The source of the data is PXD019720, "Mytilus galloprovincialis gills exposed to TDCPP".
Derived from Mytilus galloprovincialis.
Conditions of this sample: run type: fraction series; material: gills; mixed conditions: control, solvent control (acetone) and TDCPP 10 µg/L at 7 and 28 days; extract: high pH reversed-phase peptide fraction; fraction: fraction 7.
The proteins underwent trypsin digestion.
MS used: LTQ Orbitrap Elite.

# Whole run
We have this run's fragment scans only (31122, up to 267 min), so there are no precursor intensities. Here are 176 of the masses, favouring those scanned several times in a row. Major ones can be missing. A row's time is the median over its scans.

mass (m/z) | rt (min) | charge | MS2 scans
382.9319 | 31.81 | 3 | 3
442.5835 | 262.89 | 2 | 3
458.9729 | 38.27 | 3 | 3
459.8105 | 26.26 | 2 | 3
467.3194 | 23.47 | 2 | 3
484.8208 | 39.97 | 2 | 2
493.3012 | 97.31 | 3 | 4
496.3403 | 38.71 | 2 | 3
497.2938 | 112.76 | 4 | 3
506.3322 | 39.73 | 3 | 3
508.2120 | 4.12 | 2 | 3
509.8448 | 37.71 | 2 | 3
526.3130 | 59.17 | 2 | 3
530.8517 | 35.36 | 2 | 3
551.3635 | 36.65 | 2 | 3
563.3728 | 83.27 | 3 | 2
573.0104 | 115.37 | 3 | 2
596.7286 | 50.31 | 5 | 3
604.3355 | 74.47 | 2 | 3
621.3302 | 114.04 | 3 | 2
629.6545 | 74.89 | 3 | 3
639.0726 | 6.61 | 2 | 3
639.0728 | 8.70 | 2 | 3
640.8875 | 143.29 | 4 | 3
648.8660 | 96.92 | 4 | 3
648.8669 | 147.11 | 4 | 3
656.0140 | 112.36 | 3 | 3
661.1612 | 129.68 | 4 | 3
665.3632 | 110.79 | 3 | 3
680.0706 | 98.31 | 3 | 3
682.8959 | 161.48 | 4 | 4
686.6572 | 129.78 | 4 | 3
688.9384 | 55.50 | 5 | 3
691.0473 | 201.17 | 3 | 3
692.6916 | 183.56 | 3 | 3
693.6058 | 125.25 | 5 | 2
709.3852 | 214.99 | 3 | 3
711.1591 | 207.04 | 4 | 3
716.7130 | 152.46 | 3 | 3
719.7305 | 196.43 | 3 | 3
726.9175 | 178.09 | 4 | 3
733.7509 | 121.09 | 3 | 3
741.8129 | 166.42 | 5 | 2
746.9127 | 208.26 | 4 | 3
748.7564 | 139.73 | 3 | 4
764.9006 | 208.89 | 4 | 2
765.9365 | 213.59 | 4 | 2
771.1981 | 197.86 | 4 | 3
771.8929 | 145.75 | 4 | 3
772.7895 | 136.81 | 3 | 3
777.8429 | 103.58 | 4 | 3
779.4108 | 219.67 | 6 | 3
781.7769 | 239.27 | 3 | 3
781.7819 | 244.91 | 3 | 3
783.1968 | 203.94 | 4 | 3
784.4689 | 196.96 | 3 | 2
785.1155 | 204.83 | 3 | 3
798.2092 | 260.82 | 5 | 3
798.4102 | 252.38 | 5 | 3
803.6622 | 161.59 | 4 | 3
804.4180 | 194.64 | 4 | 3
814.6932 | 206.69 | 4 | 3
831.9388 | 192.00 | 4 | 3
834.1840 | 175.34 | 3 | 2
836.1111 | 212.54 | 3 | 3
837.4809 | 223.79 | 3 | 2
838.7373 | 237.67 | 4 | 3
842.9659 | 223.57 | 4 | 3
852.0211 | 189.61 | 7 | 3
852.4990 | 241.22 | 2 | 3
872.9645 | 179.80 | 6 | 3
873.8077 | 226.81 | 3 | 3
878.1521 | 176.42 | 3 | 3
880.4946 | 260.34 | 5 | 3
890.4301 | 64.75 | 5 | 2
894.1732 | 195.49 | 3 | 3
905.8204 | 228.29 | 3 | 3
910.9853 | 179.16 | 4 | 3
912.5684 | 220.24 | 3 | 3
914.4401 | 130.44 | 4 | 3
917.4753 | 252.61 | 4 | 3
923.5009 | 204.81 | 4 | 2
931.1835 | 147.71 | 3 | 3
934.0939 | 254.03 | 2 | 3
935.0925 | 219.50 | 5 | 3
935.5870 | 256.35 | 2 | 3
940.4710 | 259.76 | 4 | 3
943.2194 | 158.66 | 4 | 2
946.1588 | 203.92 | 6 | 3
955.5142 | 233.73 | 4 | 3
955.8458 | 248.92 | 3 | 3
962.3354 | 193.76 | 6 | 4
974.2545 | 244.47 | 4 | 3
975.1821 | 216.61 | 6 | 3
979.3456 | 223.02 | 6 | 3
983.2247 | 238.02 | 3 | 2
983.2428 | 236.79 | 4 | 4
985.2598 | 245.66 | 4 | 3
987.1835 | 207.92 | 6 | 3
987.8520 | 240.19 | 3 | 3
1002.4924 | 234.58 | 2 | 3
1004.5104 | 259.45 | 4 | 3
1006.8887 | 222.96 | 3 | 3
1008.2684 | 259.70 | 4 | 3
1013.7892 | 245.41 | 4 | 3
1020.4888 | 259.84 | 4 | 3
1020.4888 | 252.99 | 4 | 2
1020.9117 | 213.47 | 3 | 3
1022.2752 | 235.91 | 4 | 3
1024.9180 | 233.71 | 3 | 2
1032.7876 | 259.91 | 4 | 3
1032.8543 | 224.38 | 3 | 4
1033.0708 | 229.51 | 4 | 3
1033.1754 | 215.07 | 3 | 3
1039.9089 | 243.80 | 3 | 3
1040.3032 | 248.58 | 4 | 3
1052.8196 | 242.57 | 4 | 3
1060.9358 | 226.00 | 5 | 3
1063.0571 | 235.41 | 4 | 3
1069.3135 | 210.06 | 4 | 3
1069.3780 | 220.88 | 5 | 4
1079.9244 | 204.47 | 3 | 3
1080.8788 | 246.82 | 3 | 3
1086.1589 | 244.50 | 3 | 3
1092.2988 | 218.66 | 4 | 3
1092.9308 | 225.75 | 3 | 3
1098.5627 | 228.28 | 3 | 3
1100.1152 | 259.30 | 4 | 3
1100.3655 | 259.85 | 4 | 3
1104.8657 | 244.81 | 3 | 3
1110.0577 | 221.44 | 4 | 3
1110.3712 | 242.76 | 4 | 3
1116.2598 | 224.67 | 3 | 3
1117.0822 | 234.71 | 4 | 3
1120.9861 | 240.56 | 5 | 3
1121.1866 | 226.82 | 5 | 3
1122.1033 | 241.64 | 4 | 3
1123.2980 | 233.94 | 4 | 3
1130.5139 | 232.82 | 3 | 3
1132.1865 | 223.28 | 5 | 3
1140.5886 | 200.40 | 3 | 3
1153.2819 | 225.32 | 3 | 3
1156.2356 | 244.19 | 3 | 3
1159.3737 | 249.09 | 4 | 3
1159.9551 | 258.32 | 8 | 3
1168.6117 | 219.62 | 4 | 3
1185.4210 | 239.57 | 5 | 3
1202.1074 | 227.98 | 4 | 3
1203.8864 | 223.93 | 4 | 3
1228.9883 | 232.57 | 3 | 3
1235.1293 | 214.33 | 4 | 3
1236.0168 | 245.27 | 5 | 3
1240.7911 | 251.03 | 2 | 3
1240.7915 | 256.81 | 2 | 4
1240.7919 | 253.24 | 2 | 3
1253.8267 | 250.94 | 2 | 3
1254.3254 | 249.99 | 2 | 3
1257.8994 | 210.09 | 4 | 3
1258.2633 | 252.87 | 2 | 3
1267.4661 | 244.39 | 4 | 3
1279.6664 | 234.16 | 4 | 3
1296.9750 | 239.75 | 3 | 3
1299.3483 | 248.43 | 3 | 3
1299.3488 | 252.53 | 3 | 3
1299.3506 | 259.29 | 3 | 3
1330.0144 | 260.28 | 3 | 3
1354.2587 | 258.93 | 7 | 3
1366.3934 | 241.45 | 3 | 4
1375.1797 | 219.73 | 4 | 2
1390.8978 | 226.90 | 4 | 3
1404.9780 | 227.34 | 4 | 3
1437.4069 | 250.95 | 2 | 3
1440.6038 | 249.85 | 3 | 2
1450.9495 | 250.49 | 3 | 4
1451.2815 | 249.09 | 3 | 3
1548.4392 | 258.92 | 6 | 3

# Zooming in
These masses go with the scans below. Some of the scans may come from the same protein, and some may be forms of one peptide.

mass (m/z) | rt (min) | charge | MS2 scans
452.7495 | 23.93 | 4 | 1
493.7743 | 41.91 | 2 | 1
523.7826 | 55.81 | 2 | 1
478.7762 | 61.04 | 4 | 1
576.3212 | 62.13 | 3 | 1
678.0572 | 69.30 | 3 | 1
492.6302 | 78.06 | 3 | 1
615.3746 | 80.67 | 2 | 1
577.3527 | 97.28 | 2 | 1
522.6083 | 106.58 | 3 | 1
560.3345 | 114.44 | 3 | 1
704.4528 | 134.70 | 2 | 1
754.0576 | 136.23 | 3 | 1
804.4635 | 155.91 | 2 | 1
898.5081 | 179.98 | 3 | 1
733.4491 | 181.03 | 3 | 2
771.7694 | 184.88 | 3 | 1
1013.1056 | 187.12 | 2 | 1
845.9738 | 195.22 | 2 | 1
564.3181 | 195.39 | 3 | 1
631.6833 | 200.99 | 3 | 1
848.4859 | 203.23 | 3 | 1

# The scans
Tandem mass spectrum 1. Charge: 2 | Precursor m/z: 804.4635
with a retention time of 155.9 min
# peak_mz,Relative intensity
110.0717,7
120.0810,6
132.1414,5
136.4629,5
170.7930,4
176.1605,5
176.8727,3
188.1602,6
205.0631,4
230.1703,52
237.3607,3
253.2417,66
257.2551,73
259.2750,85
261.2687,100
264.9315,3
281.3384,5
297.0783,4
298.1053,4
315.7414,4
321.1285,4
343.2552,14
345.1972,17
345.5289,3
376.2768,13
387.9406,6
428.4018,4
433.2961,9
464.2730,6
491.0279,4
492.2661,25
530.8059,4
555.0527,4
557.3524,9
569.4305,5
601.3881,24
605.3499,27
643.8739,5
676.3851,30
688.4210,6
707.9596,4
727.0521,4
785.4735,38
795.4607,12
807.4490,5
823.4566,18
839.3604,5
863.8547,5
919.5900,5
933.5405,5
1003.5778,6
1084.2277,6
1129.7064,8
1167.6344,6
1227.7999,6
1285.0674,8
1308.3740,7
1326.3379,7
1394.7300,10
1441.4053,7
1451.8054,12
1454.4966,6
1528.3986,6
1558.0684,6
Matched peaks: {"F immonium": 120.0810, "tag ion": 230.1703, "b1": 345.1972, "y1": 376.2768, "a2": 464.2730, "b2": 492.2661, "y3": 601.3881, "b3": 605.3499, "b4": 676.3851, "y4": 688.4210, "y5": 785.4735, "prec-18^2": 795.4607, "b5": 823.4566, "y7": 1003.5778}
Sequence: (+229.16)-DFLAFPSPQK(+229.16)
Confidence: 99%

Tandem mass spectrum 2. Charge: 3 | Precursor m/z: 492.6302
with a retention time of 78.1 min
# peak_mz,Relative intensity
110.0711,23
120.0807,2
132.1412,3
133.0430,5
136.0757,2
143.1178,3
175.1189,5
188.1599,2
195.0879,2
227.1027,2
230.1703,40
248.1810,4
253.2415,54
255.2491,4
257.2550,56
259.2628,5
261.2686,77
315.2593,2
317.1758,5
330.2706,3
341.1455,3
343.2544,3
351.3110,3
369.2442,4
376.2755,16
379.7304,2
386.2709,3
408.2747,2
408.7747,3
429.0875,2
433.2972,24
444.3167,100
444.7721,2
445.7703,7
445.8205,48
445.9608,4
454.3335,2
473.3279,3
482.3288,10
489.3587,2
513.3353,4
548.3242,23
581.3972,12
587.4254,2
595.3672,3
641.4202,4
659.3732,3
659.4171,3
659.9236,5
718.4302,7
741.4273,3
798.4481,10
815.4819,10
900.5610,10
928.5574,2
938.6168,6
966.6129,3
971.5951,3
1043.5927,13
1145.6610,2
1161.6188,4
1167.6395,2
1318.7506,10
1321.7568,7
Matched peaks: {"C(cam) immonium": 133.0430, "tag ion": 230.1703, "y1": 376.2755, "b4^2": 379.7304, "b1": 386.2709, "y2": 433.2972, "b2-17": 482.3288, "y3": 548.3242, "b3-17": 581.3972, "y5": 718.4302, "b4-17": 741.4273, "b5-17": 798.4481, "b5": 815.4819, "a6": 900.5610, "b6": 928.5574, "b7": 1043.5927}
Sequence: (+229.16)-RLVC(+57.02)GIDGK(+229.16)
Confidence: 99%

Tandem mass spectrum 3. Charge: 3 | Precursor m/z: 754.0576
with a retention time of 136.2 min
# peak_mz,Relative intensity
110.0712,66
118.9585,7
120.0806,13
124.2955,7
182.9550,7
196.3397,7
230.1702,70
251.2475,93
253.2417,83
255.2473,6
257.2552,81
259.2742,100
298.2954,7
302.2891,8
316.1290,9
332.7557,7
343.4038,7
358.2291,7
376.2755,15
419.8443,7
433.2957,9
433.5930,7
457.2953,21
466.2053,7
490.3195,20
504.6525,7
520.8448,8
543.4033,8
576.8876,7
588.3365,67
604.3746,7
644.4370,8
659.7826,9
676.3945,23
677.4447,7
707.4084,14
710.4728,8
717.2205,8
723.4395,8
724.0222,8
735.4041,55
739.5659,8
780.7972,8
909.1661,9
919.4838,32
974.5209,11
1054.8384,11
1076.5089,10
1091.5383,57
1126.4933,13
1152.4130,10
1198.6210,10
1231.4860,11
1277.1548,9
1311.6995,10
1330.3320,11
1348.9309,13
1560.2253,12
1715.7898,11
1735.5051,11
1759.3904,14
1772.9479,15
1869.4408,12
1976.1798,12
Matched peaks: {"H immonium": 110.0712, "F immonium": 120.0806, "tag ion": 230.1702, "b2": 358.2291, "y1": 376.2755, "b3": 457.2953, "y2": 490.3195, "b4": 588.3365, "y3": 676.3945, "a5": 707.4084, "b5": 735.4041, "y5": 919.4838, "b9": 1091.5383}
Sequence: (+229.16)-GAVMFPGSDHIDQWNK(+229.16)
Confidence: 99%

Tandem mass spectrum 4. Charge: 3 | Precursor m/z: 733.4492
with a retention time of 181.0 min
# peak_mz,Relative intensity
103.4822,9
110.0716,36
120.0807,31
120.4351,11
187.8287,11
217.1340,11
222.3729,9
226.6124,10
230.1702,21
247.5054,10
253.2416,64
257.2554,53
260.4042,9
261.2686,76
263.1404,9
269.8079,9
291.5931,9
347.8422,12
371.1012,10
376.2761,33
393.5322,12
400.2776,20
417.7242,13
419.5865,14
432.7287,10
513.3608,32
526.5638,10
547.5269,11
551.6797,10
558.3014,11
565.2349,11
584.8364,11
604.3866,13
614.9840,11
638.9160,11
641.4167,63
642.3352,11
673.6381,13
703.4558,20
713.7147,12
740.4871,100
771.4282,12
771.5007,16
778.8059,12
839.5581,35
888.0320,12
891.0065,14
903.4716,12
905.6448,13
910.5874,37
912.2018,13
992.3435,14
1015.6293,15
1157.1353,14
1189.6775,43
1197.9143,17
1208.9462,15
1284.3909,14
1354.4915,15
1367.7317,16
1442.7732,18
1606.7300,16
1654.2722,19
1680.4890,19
Matched peaks: {"F immonium": 120.0807, "tag ion": 230.1702, "y1": 376.2761, "b2": 400.2776, "b3": 513.3608, "y3": 604.3866, "b4": 641.4167, "y4": 703.4558, "b5": 740.4871, "b6": 839.5581, "b7": 910.5874, "y9": 1189.6775}
Sequence: (+229.16)-AVIQVVAVPFGGQVEVK(+229.16)
Confidence: 99%

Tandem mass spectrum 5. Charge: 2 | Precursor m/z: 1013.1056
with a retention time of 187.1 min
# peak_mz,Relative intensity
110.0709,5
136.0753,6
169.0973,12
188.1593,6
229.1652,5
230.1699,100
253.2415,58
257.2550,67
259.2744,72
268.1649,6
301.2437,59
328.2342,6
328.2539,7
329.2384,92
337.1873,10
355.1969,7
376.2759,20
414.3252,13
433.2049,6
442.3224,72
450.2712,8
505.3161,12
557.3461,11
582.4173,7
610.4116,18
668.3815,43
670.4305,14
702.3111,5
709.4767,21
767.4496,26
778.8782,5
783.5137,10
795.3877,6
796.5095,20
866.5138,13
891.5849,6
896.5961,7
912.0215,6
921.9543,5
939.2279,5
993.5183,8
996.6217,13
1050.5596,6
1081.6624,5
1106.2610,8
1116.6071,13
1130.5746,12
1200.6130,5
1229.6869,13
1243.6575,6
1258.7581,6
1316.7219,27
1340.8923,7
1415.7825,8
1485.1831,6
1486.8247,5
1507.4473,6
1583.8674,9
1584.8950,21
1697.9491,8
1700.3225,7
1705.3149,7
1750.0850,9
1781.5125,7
Matched peaks: {"Y immonium": 136.0753, "PA internal": 169.0973, "tag ion": 230.1699, "PAV internal": 268.1649, "a1": 301.2437, "b1": 329.2384, "PAVS internal": 355.1969, "y1": 376.2759, "a2": 414.3252, "b2": 442.3224, "y2": 505.3161, "a4": 582.4173, "b4": 610.4116, "y3": 668.3815, "b5": 709.4767, "y4": 767.4496, "b6": 796.5095, "y5": 866.5138, "b7-18": 891.5849, "b8": 996.6217, "y7": 1116.6071, "y8": 1229.6869, "b10": 1258.7581, "y9": 1316.7219, "y10": 1415.7825, "y11": 1486.8247, "y12": 1583.8674}
Sequence: (+229.16)-VLPAVSISYVVYEK(+229.16)
Confidence: 99%
Likely co-fragmented peptide: (+229.16)-VIDLLLHMNK(+229.16)VDSA (2+, m/z 1013.59): b3 557.3461, b4 670.4305, b5 783.5137, b6 896.5961, y7 993.5183, y8 1130.5746, y9 1243.6575

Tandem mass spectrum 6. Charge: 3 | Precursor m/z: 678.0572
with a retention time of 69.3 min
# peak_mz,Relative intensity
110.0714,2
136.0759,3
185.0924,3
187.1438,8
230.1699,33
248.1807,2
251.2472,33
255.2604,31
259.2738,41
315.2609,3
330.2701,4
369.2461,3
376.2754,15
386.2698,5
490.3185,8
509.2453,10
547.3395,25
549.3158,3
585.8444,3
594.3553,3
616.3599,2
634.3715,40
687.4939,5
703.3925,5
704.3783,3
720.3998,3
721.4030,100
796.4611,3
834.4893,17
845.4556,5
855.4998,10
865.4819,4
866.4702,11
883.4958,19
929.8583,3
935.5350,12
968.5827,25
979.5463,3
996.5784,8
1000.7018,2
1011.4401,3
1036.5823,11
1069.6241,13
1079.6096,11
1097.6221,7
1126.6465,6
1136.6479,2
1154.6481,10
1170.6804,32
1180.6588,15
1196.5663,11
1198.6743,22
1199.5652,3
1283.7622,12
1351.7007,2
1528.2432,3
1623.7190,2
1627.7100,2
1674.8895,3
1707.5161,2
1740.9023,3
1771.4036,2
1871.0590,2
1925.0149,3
Matched peaks: nothing assigned
Sequence: none found

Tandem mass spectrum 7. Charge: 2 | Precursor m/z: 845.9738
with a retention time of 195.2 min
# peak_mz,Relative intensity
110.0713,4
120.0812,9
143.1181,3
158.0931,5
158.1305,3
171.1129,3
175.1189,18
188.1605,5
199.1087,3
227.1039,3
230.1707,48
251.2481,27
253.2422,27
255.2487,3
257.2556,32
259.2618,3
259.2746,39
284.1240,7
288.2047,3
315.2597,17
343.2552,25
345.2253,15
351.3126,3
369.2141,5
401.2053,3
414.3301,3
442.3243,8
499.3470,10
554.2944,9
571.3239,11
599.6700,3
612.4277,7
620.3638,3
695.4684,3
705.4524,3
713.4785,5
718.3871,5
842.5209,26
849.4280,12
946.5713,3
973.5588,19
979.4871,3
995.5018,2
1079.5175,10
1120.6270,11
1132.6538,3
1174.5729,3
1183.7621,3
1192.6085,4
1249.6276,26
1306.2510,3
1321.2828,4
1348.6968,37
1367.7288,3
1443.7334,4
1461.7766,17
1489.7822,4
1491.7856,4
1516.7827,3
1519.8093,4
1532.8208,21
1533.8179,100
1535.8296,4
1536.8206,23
Matched peaks: {"F immonium": 120.0812, "GL-28 internal": 143.1181, "y1-17": 158.0931, "GL internal": 171.1129, "y1": 175.1189, "PE-28 internal": 199.1087, "PE internal": 227.1039, "tag ion": 230.1707, "PEG internal": 284.1240, "y2": 288.2047, "a1": 315.2597, "b1": 343.2552, "y3": 345.2253, "GLTE internal": 401.2053, "a2": 414.3301, "b2": 442.3243, "b3": 499.3470, "y5-17": 554.2944, "y5": 571.3239, "b4": 612.4277, "b5-18": 695.4684, "b5": 713.4785, "y6": 718.3871, "b6": 842.5209, "y7": 849.4280, "b7": 973.5588, "y9": 1079.5175, "b8": 1120.6270, "y10": 1192.6085, "y11": 1249.6276, "y12": 1348.6968}
Sequence: (+229.16)-LVGLTEMFPEGLR
Confidence: 99%

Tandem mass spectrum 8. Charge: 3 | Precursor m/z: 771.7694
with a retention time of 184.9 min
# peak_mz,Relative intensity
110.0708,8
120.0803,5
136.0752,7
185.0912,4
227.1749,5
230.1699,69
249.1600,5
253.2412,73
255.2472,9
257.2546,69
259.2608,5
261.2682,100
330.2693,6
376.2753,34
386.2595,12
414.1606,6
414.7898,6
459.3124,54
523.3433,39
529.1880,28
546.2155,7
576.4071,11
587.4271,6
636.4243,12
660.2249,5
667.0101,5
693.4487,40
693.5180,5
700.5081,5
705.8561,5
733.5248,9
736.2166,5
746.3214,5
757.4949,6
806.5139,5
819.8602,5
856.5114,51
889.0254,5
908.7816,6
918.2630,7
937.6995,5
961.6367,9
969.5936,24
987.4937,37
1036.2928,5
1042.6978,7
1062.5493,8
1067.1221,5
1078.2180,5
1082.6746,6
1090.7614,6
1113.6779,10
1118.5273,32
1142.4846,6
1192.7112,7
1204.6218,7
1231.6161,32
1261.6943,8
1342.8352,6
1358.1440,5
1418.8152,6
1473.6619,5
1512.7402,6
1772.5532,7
Matched peaks: {"F immonium": 120.0803, "Y immonium": 136.0752, "tag ion": 230.1699, "y1": 376.2753, "PSND internal": 414.1606, "b2": 459.3124, "y2": 523.3433, "PSNDD internal": 529.1880, "y3": 636.4243, "PSNDDM internal": 660.2249, "y4": 693.4487, "y5": 856.5114, "y6": 969.5936, "b7": 987.4937, "y7": 1082.6746, "b8": 1118.5273, "b9": 1231.6161}
Sequence: TK(+229.16)PSNDDMLIIYGLFK(+229.16)
Confidence: 99%

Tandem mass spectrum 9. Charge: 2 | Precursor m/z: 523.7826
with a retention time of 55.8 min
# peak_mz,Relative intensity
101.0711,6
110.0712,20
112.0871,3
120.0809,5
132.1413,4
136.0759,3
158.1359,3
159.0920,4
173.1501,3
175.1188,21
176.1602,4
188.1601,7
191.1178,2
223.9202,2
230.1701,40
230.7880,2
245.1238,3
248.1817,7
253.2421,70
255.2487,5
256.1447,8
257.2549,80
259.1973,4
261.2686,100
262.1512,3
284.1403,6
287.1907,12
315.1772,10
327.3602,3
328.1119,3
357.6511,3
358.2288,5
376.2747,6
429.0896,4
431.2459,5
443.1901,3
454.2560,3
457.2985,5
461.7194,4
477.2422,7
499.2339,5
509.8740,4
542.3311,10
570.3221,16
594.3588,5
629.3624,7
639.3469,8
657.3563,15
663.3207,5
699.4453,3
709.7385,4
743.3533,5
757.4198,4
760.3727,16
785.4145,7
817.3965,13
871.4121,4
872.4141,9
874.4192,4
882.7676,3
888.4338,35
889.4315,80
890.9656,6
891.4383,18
Matched peaks: {"Q immonium": 101.0711, "R-17 immonium": 112.0871, "W immonium": 159.0920, "y1": 175.1188, "tag ion": 230.1701, "y2-17": 245.1238, "a1": 259.1973, "y2": 262.1512, "b1": 287.1907, "y4": 477.2422, "a3": 542.3311, "b3": 570.3221, "a4": 629.3624, "b4-18": 639.3469, "b4": 657.3563, "y5": 663.3207, "y6-17": 743.3533, "a5": 757.4198, "y6": 760.3727, "b5": 785.4145}
Sequence: (+229.16)-GPWSQSR
Confidence: 99%

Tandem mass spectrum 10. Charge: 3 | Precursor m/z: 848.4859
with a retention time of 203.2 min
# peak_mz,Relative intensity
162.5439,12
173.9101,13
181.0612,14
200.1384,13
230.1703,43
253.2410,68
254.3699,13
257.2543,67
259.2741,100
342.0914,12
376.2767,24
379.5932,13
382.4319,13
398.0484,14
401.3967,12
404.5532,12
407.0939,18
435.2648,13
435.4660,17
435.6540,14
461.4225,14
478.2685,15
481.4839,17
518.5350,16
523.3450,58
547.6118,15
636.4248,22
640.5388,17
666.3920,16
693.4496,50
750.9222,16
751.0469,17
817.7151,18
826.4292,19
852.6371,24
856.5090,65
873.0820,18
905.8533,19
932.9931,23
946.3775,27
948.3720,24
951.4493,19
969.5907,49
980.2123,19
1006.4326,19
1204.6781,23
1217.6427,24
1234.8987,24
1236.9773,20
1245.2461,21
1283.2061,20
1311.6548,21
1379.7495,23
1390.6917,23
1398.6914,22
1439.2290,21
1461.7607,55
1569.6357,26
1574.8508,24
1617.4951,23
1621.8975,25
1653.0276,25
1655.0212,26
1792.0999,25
Relative to scan 8, this peptide measures about 230.15 Da heavier. The peaks in common include that scan's y1, y2, y3, y4, y5 and y6. Moved by the same mass: that scan's b7 to 1217.6427, b9 to 1461.7607.
Matched peaks: {"tag ion": 230.1703, "y1": 376.2767, "y2": 523.3450, "y3": 636.4248, "y4": 693.4496, "y5": 856.5090, "y6": 969.5907, "b7": 1217.6427, "b9": 1461.7607, "b10": 1574.8508}
Sequence: (+229.16)-TK(+229.16)PSN(+0.98)DDMLIIYGLFK(+229.16)
Confidence: 90%

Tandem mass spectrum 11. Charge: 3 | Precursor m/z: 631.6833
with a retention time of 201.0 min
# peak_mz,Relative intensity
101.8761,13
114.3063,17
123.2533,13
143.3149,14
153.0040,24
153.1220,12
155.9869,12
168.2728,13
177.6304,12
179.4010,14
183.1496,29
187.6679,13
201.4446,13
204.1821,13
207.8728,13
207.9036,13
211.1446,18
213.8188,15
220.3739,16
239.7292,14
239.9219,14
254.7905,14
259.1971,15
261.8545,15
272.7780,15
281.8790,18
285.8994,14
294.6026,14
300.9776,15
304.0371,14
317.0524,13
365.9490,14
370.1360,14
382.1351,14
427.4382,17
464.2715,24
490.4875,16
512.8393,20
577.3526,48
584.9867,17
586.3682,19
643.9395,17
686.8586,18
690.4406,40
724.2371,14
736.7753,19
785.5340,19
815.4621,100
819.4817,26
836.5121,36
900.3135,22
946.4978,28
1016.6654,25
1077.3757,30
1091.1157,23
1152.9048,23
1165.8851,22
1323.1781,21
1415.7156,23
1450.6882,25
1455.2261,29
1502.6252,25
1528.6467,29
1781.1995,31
Matched peaks: {"b2": 464.2715, "b3": 577.3526, "b4": 690.4406, "y7": 815.4621, "b5": 819.4817, "y8": 946.4978}
Sequence: (+229.16)-FSLLEQMPLIETSR
Confidence: 90%

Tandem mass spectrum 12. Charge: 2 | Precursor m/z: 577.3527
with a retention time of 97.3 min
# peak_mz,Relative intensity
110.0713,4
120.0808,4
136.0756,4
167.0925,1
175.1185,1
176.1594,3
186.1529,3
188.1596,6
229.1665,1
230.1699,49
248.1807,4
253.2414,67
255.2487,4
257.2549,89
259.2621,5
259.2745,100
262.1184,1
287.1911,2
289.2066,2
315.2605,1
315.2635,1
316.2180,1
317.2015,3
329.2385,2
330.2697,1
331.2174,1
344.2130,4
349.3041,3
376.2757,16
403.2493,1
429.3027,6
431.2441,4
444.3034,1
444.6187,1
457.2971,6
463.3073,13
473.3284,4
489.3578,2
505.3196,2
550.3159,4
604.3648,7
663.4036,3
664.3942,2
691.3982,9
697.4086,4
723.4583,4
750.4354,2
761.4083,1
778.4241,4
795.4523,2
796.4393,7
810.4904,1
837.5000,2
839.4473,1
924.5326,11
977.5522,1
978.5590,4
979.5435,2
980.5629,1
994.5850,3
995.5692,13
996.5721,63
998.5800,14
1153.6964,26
Matched peaks: {"F immonium": 120.0808, "tag ion": 230.1699, "b1": 287.1911, "a2": 316.2180, "b2": 344.2130, "y1": 376.2757, "a3": 429.3027, "b3": 457.2971, "y2": 463.3073, "b4": 604.3648, "a5": 663.4036, "b5": 691.3982, "y4": 697.4086, "a6": 750.4354, "b6": 778.4241, "y5": 810.4904, "prec": 1153.6964}
Sequence: (+229.16)-GGLFSSK(+229.16)
Confidence: 90%

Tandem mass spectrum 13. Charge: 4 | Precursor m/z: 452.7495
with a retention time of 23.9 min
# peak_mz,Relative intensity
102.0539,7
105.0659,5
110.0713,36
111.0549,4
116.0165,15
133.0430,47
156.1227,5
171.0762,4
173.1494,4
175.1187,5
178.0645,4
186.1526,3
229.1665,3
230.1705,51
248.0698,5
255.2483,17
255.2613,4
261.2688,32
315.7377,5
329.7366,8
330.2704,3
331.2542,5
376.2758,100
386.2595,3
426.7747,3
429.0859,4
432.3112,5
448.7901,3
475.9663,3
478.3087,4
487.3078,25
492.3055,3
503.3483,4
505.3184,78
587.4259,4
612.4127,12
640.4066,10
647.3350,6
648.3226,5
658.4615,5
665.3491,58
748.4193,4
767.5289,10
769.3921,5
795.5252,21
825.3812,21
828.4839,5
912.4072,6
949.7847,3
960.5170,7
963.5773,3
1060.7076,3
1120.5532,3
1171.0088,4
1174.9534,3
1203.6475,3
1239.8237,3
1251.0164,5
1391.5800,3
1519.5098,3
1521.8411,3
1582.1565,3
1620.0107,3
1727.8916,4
Matched peaks: {"E immonium": 102.0539, "H immonium": 110.0713, "C(cam) immonium": 133.0430, "tag ion": 230.1705, "SC(+57.02) internal": 248.0698, "b2^2": 329.7366, "y1": 376.2758, "b4^2": 448.7901, "y2-18": 487.3078, "b5^2": 492.3055, "y2": 505.3184, "b1": 587.4259, "y3-18": 647.3350, "y3-17": 648.3226, "b2": 658.4615, "y3": 665.3491, "a3": 767.5289, "b3": 795.5252, "y4": 825.3812, "y5": 912.4072}
Sequence: (+229.16)-K(+229.16)AHTSC(+57.02)C(+57.02)EK(+229.16)
Confidence: 99%

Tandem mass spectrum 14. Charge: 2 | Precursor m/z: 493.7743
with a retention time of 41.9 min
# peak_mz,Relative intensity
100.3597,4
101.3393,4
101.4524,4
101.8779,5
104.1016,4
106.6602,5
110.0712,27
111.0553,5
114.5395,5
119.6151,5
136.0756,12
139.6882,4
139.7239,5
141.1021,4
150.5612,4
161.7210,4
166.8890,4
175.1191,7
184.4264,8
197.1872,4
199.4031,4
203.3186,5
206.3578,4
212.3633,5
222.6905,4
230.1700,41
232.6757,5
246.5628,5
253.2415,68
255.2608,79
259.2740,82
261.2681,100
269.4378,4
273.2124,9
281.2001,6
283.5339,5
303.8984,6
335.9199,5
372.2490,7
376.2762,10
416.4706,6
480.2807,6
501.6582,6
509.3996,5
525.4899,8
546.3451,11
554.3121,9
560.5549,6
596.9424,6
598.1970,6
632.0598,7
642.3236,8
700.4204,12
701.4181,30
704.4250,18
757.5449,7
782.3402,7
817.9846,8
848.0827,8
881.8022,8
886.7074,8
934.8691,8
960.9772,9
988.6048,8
Matched peaks: nothing assigned
Sequence: unassigned

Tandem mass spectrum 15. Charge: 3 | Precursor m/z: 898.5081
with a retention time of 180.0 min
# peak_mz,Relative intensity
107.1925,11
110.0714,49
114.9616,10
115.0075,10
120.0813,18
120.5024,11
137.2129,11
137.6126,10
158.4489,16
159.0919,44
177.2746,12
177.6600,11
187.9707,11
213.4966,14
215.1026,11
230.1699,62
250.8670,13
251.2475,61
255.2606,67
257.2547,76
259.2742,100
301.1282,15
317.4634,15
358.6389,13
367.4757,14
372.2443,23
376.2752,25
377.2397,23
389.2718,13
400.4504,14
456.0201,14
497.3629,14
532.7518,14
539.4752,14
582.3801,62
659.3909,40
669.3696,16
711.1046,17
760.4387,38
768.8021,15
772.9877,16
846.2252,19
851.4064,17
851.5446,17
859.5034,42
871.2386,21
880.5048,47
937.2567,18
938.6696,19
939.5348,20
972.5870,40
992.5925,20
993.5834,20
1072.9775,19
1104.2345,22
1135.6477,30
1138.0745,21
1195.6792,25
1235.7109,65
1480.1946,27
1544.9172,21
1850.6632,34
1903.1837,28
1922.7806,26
Matched peaks: {"H immonium": 110.0714, "W immonium": 159.0919, "tag ion": 230.1699, "b2": 372.2443, "y1": 376.2752, "b4": 582.3801, "y4": 659.3909, "y5": 760.4387, "y6": 859.5034, "b7": 880.5048, "y7": 972.5870, "b8": 993.5834, "y8": 1135.6477, "b10": 1235.7109}
Sequence: (+229.16)-AAPLPSNILEWHYIVTGPEK(+229.16)
Confidence: 99%

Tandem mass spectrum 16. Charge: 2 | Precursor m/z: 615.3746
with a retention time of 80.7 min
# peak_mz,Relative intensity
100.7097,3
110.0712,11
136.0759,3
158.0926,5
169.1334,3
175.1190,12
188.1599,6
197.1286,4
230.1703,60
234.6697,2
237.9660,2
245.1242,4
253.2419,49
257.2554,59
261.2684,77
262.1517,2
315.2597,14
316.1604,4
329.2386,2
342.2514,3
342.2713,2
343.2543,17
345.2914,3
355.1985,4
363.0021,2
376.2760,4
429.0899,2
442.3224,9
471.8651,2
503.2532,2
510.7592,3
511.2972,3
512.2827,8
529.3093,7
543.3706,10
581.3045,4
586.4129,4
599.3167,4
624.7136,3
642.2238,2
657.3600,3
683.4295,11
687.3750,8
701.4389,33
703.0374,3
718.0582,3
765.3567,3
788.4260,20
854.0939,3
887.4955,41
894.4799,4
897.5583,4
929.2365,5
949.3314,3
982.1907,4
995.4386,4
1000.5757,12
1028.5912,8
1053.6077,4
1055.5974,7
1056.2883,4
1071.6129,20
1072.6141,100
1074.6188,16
Matched peaks: {"y1-17": 158.0926, "y1": 175.1190, "tag ion": 230.1703, "y2-17": 245.1242, "y2": 262.1517, "a1": 315.2597, "y3-17": 316.1604, "b1": 343.2543, "ASPV internal": 355.1985, "b2": 442.3224, "y5-18": 511.2972, "y5-17": 512.2827, "y5": 529.3093, "b3": 543.3706, "y6-17": 599.3167, "b5-18": 683.4295, "y7": 687.3750, "b5": 701.4389, "y8": 788.4260, "y9": 887.4955, "b7": 897.5583}
Sequence: (+229.16)-IVTASPVASR
Confidence: 99%

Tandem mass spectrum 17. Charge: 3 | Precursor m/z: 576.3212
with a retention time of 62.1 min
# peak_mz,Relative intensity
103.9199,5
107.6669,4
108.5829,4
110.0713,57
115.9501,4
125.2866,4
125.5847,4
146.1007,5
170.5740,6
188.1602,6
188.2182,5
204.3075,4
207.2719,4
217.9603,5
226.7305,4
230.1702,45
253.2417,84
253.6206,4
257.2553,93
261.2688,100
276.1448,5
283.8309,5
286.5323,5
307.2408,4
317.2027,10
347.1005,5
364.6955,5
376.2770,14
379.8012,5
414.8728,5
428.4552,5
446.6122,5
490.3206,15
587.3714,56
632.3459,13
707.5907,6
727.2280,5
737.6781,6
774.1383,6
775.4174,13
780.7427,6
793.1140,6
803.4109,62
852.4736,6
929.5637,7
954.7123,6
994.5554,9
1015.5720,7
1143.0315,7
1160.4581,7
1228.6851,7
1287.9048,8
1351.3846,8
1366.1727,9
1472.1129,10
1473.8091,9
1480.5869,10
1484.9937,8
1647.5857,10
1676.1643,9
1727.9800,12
Matched peaks: {"H immonium": 110.0713, "tag ion": 230.1702, "b1": 317.2027, "y1": 376.2770, "y2": 490.3206, "y3": 587.3714, "b4": 632.3459, "a6": 775.4174, "b6": 803.4109}
Sequence: (+229.16)-SLSDGNHTVPNK(+229.16)
Confidence: 95%

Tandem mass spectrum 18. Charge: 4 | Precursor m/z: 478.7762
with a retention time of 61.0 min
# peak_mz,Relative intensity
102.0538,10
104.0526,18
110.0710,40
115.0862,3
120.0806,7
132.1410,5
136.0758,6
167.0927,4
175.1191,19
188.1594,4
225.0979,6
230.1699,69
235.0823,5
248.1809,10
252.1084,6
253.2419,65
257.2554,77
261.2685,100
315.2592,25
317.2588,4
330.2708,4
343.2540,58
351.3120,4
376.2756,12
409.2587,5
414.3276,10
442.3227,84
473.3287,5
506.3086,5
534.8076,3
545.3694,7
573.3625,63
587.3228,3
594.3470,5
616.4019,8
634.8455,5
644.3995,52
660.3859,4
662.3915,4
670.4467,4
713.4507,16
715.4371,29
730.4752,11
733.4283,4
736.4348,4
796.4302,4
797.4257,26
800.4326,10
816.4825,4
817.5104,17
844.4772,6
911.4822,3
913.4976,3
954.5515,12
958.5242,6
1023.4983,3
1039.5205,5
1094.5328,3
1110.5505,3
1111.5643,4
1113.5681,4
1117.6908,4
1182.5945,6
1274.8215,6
Matched peaks: {"E immonium": 102.0538, "M immonium": 104.0526, "H immonium": 110.0710, "y1": 175.1191, "HS internal": 225.0979, "tag ion": 230.1699, "NH internal": 252.1084, "a1": 315.2592, "b1": 343.2540, "y5^2": 409.2587, "a2": 414.3276, "b2": 442.3227, "y7^2": 534.8076, "a3": 545.3694, "b3": 573.3625, "y3-17": 616.4019, "y9^2": 634.8455, "b4": 644.3995, "y4-17": 713.4507, "b5": 715.4371, "y4": 730.4752, "a6": 816.4825, "y5": 817.5104, "b6": 844.4772, "b7": 958.5242}
Sequence: (+229.16)-IVMAAENHSPTK(+229.16)R
Confidence: 99%

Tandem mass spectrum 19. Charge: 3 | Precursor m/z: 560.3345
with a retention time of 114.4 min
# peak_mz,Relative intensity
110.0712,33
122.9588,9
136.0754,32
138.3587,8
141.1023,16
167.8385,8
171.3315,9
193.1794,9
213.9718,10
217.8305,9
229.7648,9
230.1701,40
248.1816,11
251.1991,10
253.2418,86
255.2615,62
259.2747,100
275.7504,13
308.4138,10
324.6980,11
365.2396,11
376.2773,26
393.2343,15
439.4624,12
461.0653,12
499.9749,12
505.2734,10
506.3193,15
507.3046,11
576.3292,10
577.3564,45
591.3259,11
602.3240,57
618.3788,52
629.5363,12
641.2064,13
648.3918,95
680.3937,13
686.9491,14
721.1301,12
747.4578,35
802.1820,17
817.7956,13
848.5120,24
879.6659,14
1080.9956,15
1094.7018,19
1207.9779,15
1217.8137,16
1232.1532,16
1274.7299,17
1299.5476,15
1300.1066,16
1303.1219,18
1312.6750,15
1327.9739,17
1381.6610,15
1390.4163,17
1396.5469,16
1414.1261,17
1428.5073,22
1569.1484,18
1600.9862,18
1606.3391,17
Matched peaks: {"Y immonium": 136.0754, "tag ion": 230.1701, "a1": 365.2396, "y1": 376.2773, "b1": 393.2343, "b2": 506.3193, "y8-18^2": 507.3046, "b3": 577.3564, "y4": 618.3788, "b4": 648.3918, "b5": 747.4578, "b6": 848.5120}
Sequence: (+229.16)-YIAAVTNVGGQK(+229.16)
Confidence: 99%

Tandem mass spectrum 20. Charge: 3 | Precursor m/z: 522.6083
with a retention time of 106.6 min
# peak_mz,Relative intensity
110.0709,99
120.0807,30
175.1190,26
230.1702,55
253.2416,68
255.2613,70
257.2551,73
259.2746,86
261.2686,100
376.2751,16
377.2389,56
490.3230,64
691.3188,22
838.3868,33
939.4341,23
Matched peaks: {"H immonium": 110.0709, "F immonium": 120.0807, "y1": 175.1190, "tag ion": 230.1702, "b1": 377.2389, "b2": 490.3230, "y5": 691.3188, "y6": 838.3868, "y7": 939.4341}
Sequence: (+229.16)-FIHTFC(+57.02)NEIR
Confidence: 98%

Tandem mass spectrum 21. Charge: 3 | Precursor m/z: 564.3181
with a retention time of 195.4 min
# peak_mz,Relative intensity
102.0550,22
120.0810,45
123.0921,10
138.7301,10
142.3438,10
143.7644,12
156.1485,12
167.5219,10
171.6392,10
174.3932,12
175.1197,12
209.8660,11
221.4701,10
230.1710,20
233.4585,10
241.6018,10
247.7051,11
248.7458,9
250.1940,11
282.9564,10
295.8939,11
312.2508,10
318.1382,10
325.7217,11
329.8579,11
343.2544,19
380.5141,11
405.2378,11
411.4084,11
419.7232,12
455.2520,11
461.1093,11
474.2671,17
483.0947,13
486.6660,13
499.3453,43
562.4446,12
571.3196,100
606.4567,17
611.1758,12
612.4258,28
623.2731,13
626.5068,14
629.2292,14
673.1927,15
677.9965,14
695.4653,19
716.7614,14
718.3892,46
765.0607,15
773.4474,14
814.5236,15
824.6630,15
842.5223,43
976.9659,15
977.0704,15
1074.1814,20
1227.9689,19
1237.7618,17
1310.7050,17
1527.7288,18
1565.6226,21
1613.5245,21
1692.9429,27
The same neutral mass as scan 7, in a different charge state and at about the same time. The peaks in common include scan 7's b1, b3, b4, b6, y1, y5 and y6.
Matched peaks: {"E immonium": 102.0550, "F immonium": 120.0810, "y1": 175.1197, "tag ion": 230.1710, "b1": 343.2544, "y4": 474.2671, "b3": 499.3453, "y5": 571.3196, "b4": 612.4258, "b5-18": 695.4653, "y6": 718.3892, "a6": 814.5236, "b6": 842.5223}
Sequence: (+229.16)-LVGLTEMFPEGLR
Confidence: 99%

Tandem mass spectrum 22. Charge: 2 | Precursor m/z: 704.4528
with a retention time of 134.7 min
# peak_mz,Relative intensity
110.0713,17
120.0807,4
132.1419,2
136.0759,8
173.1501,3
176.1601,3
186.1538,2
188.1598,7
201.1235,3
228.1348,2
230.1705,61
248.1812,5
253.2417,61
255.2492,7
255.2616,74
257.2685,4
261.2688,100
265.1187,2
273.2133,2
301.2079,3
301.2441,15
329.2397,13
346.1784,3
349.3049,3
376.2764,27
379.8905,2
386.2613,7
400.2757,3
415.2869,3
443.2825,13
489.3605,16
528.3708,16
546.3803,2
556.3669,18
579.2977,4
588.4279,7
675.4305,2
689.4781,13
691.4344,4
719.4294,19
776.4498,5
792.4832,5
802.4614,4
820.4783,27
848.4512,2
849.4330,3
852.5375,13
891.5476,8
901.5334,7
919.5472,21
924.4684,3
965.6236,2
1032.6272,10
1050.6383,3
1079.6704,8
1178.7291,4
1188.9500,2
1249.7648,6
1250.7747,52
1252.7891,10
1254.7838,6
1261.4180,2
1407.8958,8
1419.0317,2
Matched peaks: {"Y immonium": 136.0759, "GGI internal": 228.1348, "tag ion": 230.1705, "a1": 301.2441, "b1": 329.2397, "y1": 376.2764, "b2": 386.2613, "a3": 415.2869, "b3": 443.2825, "y2": 489.3605, "a4": 528.3708, "b4": 556.3669, "y3": 588.4279, "y4": 689.4781, "a5": 691.4344, "b5": 719.4294, "a6": 792.4832, "b6-18": 802.4614, "b6": 820.4783, "y5": 852.5375, "a7": 891.5476, "b7-18": 901.5334, "b7": 919.5472, "y6": 965.6236, "b8": 1032.6272, "y8": 1079.6704, "prec": 1407.8958}
Sequence: (+229.16)-VGGIYTVIK(+229.16)
Confidence: 99%

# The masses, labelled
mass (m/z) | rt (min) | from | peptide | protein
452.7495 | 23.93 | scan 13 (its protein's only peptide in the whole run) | (+229.16)-K(+229.16)AHTSC(+57.02)C(+57.02)EK(+229.16) | Fibrinogen C-terminal domain-containing protein (A0A8B6HQ85) (rests on one peptide)
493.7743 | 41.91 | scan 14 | unlabelled | -
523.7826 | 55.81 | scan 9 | (+229.16)-GPWSQSR | S phase cyclin A-associated protein in the endoplasmic reticulum (A0A8B6CQG7)
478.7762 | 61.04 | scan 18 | (+229.16)-IVMAAENHSPTK(+229.16)R | AP-1 complex subunit gamma (A0A8B6BJ79)
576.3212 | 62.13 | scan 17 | (+229.16)-SLSDGNHTVPNK(+229.16) | S phase cyclin A-associated protein in the endoplasmic reticulum (A0A8B6CQG7)
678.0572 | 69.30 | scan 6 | unlabelled | -
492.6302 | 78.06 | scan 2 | (+229.16)-RLVC(+57.02)GIDGK(+229.16) | a variant or close relative of Agrin (A0A8B6BVN2)
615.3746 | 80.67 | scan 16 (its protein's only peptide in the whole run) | (+229.16)-IVTASPVASR | Nuclear pore complex protein Nup214 (A0A8B6FIV9) (rests on one peptide)
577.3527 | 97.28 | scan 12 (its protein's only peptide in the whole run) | (+229.16)-GGLFSSK(+229.16) | Charged multivesicular body protein 6 (A0A8B6F624) (rests on one peptide)
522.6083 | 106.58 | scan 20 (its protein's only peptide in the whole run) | (+229.16)-FIHTFC(+57.02)NEIR | Caspase 7 (A0A8B6HMN6) (rests on one peptide)
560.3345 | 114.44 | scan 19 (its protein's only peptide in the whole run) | (+229.16)-YIAAVTNVGGQK(+229.16) | Uncharacterized protein (A0A8B6BPN7) (rests on one peptide)
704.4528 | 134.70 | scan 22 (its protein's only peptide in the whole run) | (+229.16)-VGGIYTVIK(+229.16) | Glycogen [starch] synthase (A0A8B6G054) (rests on one peptide)
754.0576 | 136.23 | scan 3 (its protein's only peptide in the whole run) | (+229.16)-GAVMFPGSDHIDQWNK(+229.16) | Stress-activated protein kinase JNK (A0A8B6EIQ7) (rests on one peptide)
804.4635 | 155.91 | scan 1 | (+229.16)-DFLAFPSPQK(+229.16) | Ran GTPase-activating protein 1 (A0A8B6EDH4)
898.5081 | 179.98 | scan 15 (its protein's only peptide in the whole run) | (+229.16)-AAPLPSNILEWHYIVTGPEK(+229.16) | Ubiquitin-conjugating enzyme E2 J2 (A0A8B6BKD8) (rests on one peptide)
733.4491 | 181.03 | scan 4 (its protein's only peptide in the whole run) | (+229.16)-AVIQVVAVPFGGQVEVK(+229.16) | Uncharacterized protein (A0A8B6G6H1) (rests on one peptide)
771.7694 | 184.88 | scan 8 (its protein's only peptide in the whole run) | TK(+229.16)PSNDDMLIIYGLFK(+229.16) | Diazepam-binding inhibitor (GABA receptor modulator, acyl-CoA-binding protein) (A0A8B6GG94) (rests on one peptide)
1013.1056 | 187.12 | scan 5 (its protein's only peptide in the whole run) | (+229.16)-VLPAVSISYVVYEK(+229.16) | Protein crumbs (A0A8B6GB01) (rests on one peptide)
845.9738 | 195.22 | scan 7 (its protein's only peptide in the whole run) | (+229.16)-LVGLTEMFPEGLR | Mitochondrial import receptor subunit TOM22 homolog (A0A8B6HEI8) (rests on one peptide)
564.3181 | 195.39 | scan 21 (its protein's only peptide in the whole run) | (+229.16)-LVGLTEMFPEGLR | Mitochondrial import receptor subunit TOM22 homolog (A0A8B6HEI8) (rests on one peptide)
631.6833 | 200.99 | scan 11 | (+229.16)-FSLLEQMPLIETSR | AP-1 complex subunit gamma (A0A8B6BJ79)
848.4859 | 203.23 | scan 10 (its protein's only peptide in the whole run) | (+229.16)-TK(+229.16)PSN(+0.98)DDMLIIYGLFK(+229.16) | Diazepam-binding inhibitor (GABA receptor modulator, acyl-CoA-binding protein) (A0A8B6GG94) (rests on one peptide)

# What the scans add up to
- Scans 9 and 17: 2 peptides of S phase cyclin A-associated protein in the endoplasmic reticulum (MGAL_10B083032, A0A8B6CQG7). These scans cover residues 371-382 and 1072-1078 of its 1540 residues.
- Scans 11 and 18: 2 peptides of AP-1 complex subunit gamma (MGAL_10B047065, A0A8B6BJ79). These scans cover residues 413-425 and 587-600 of its 829 residues.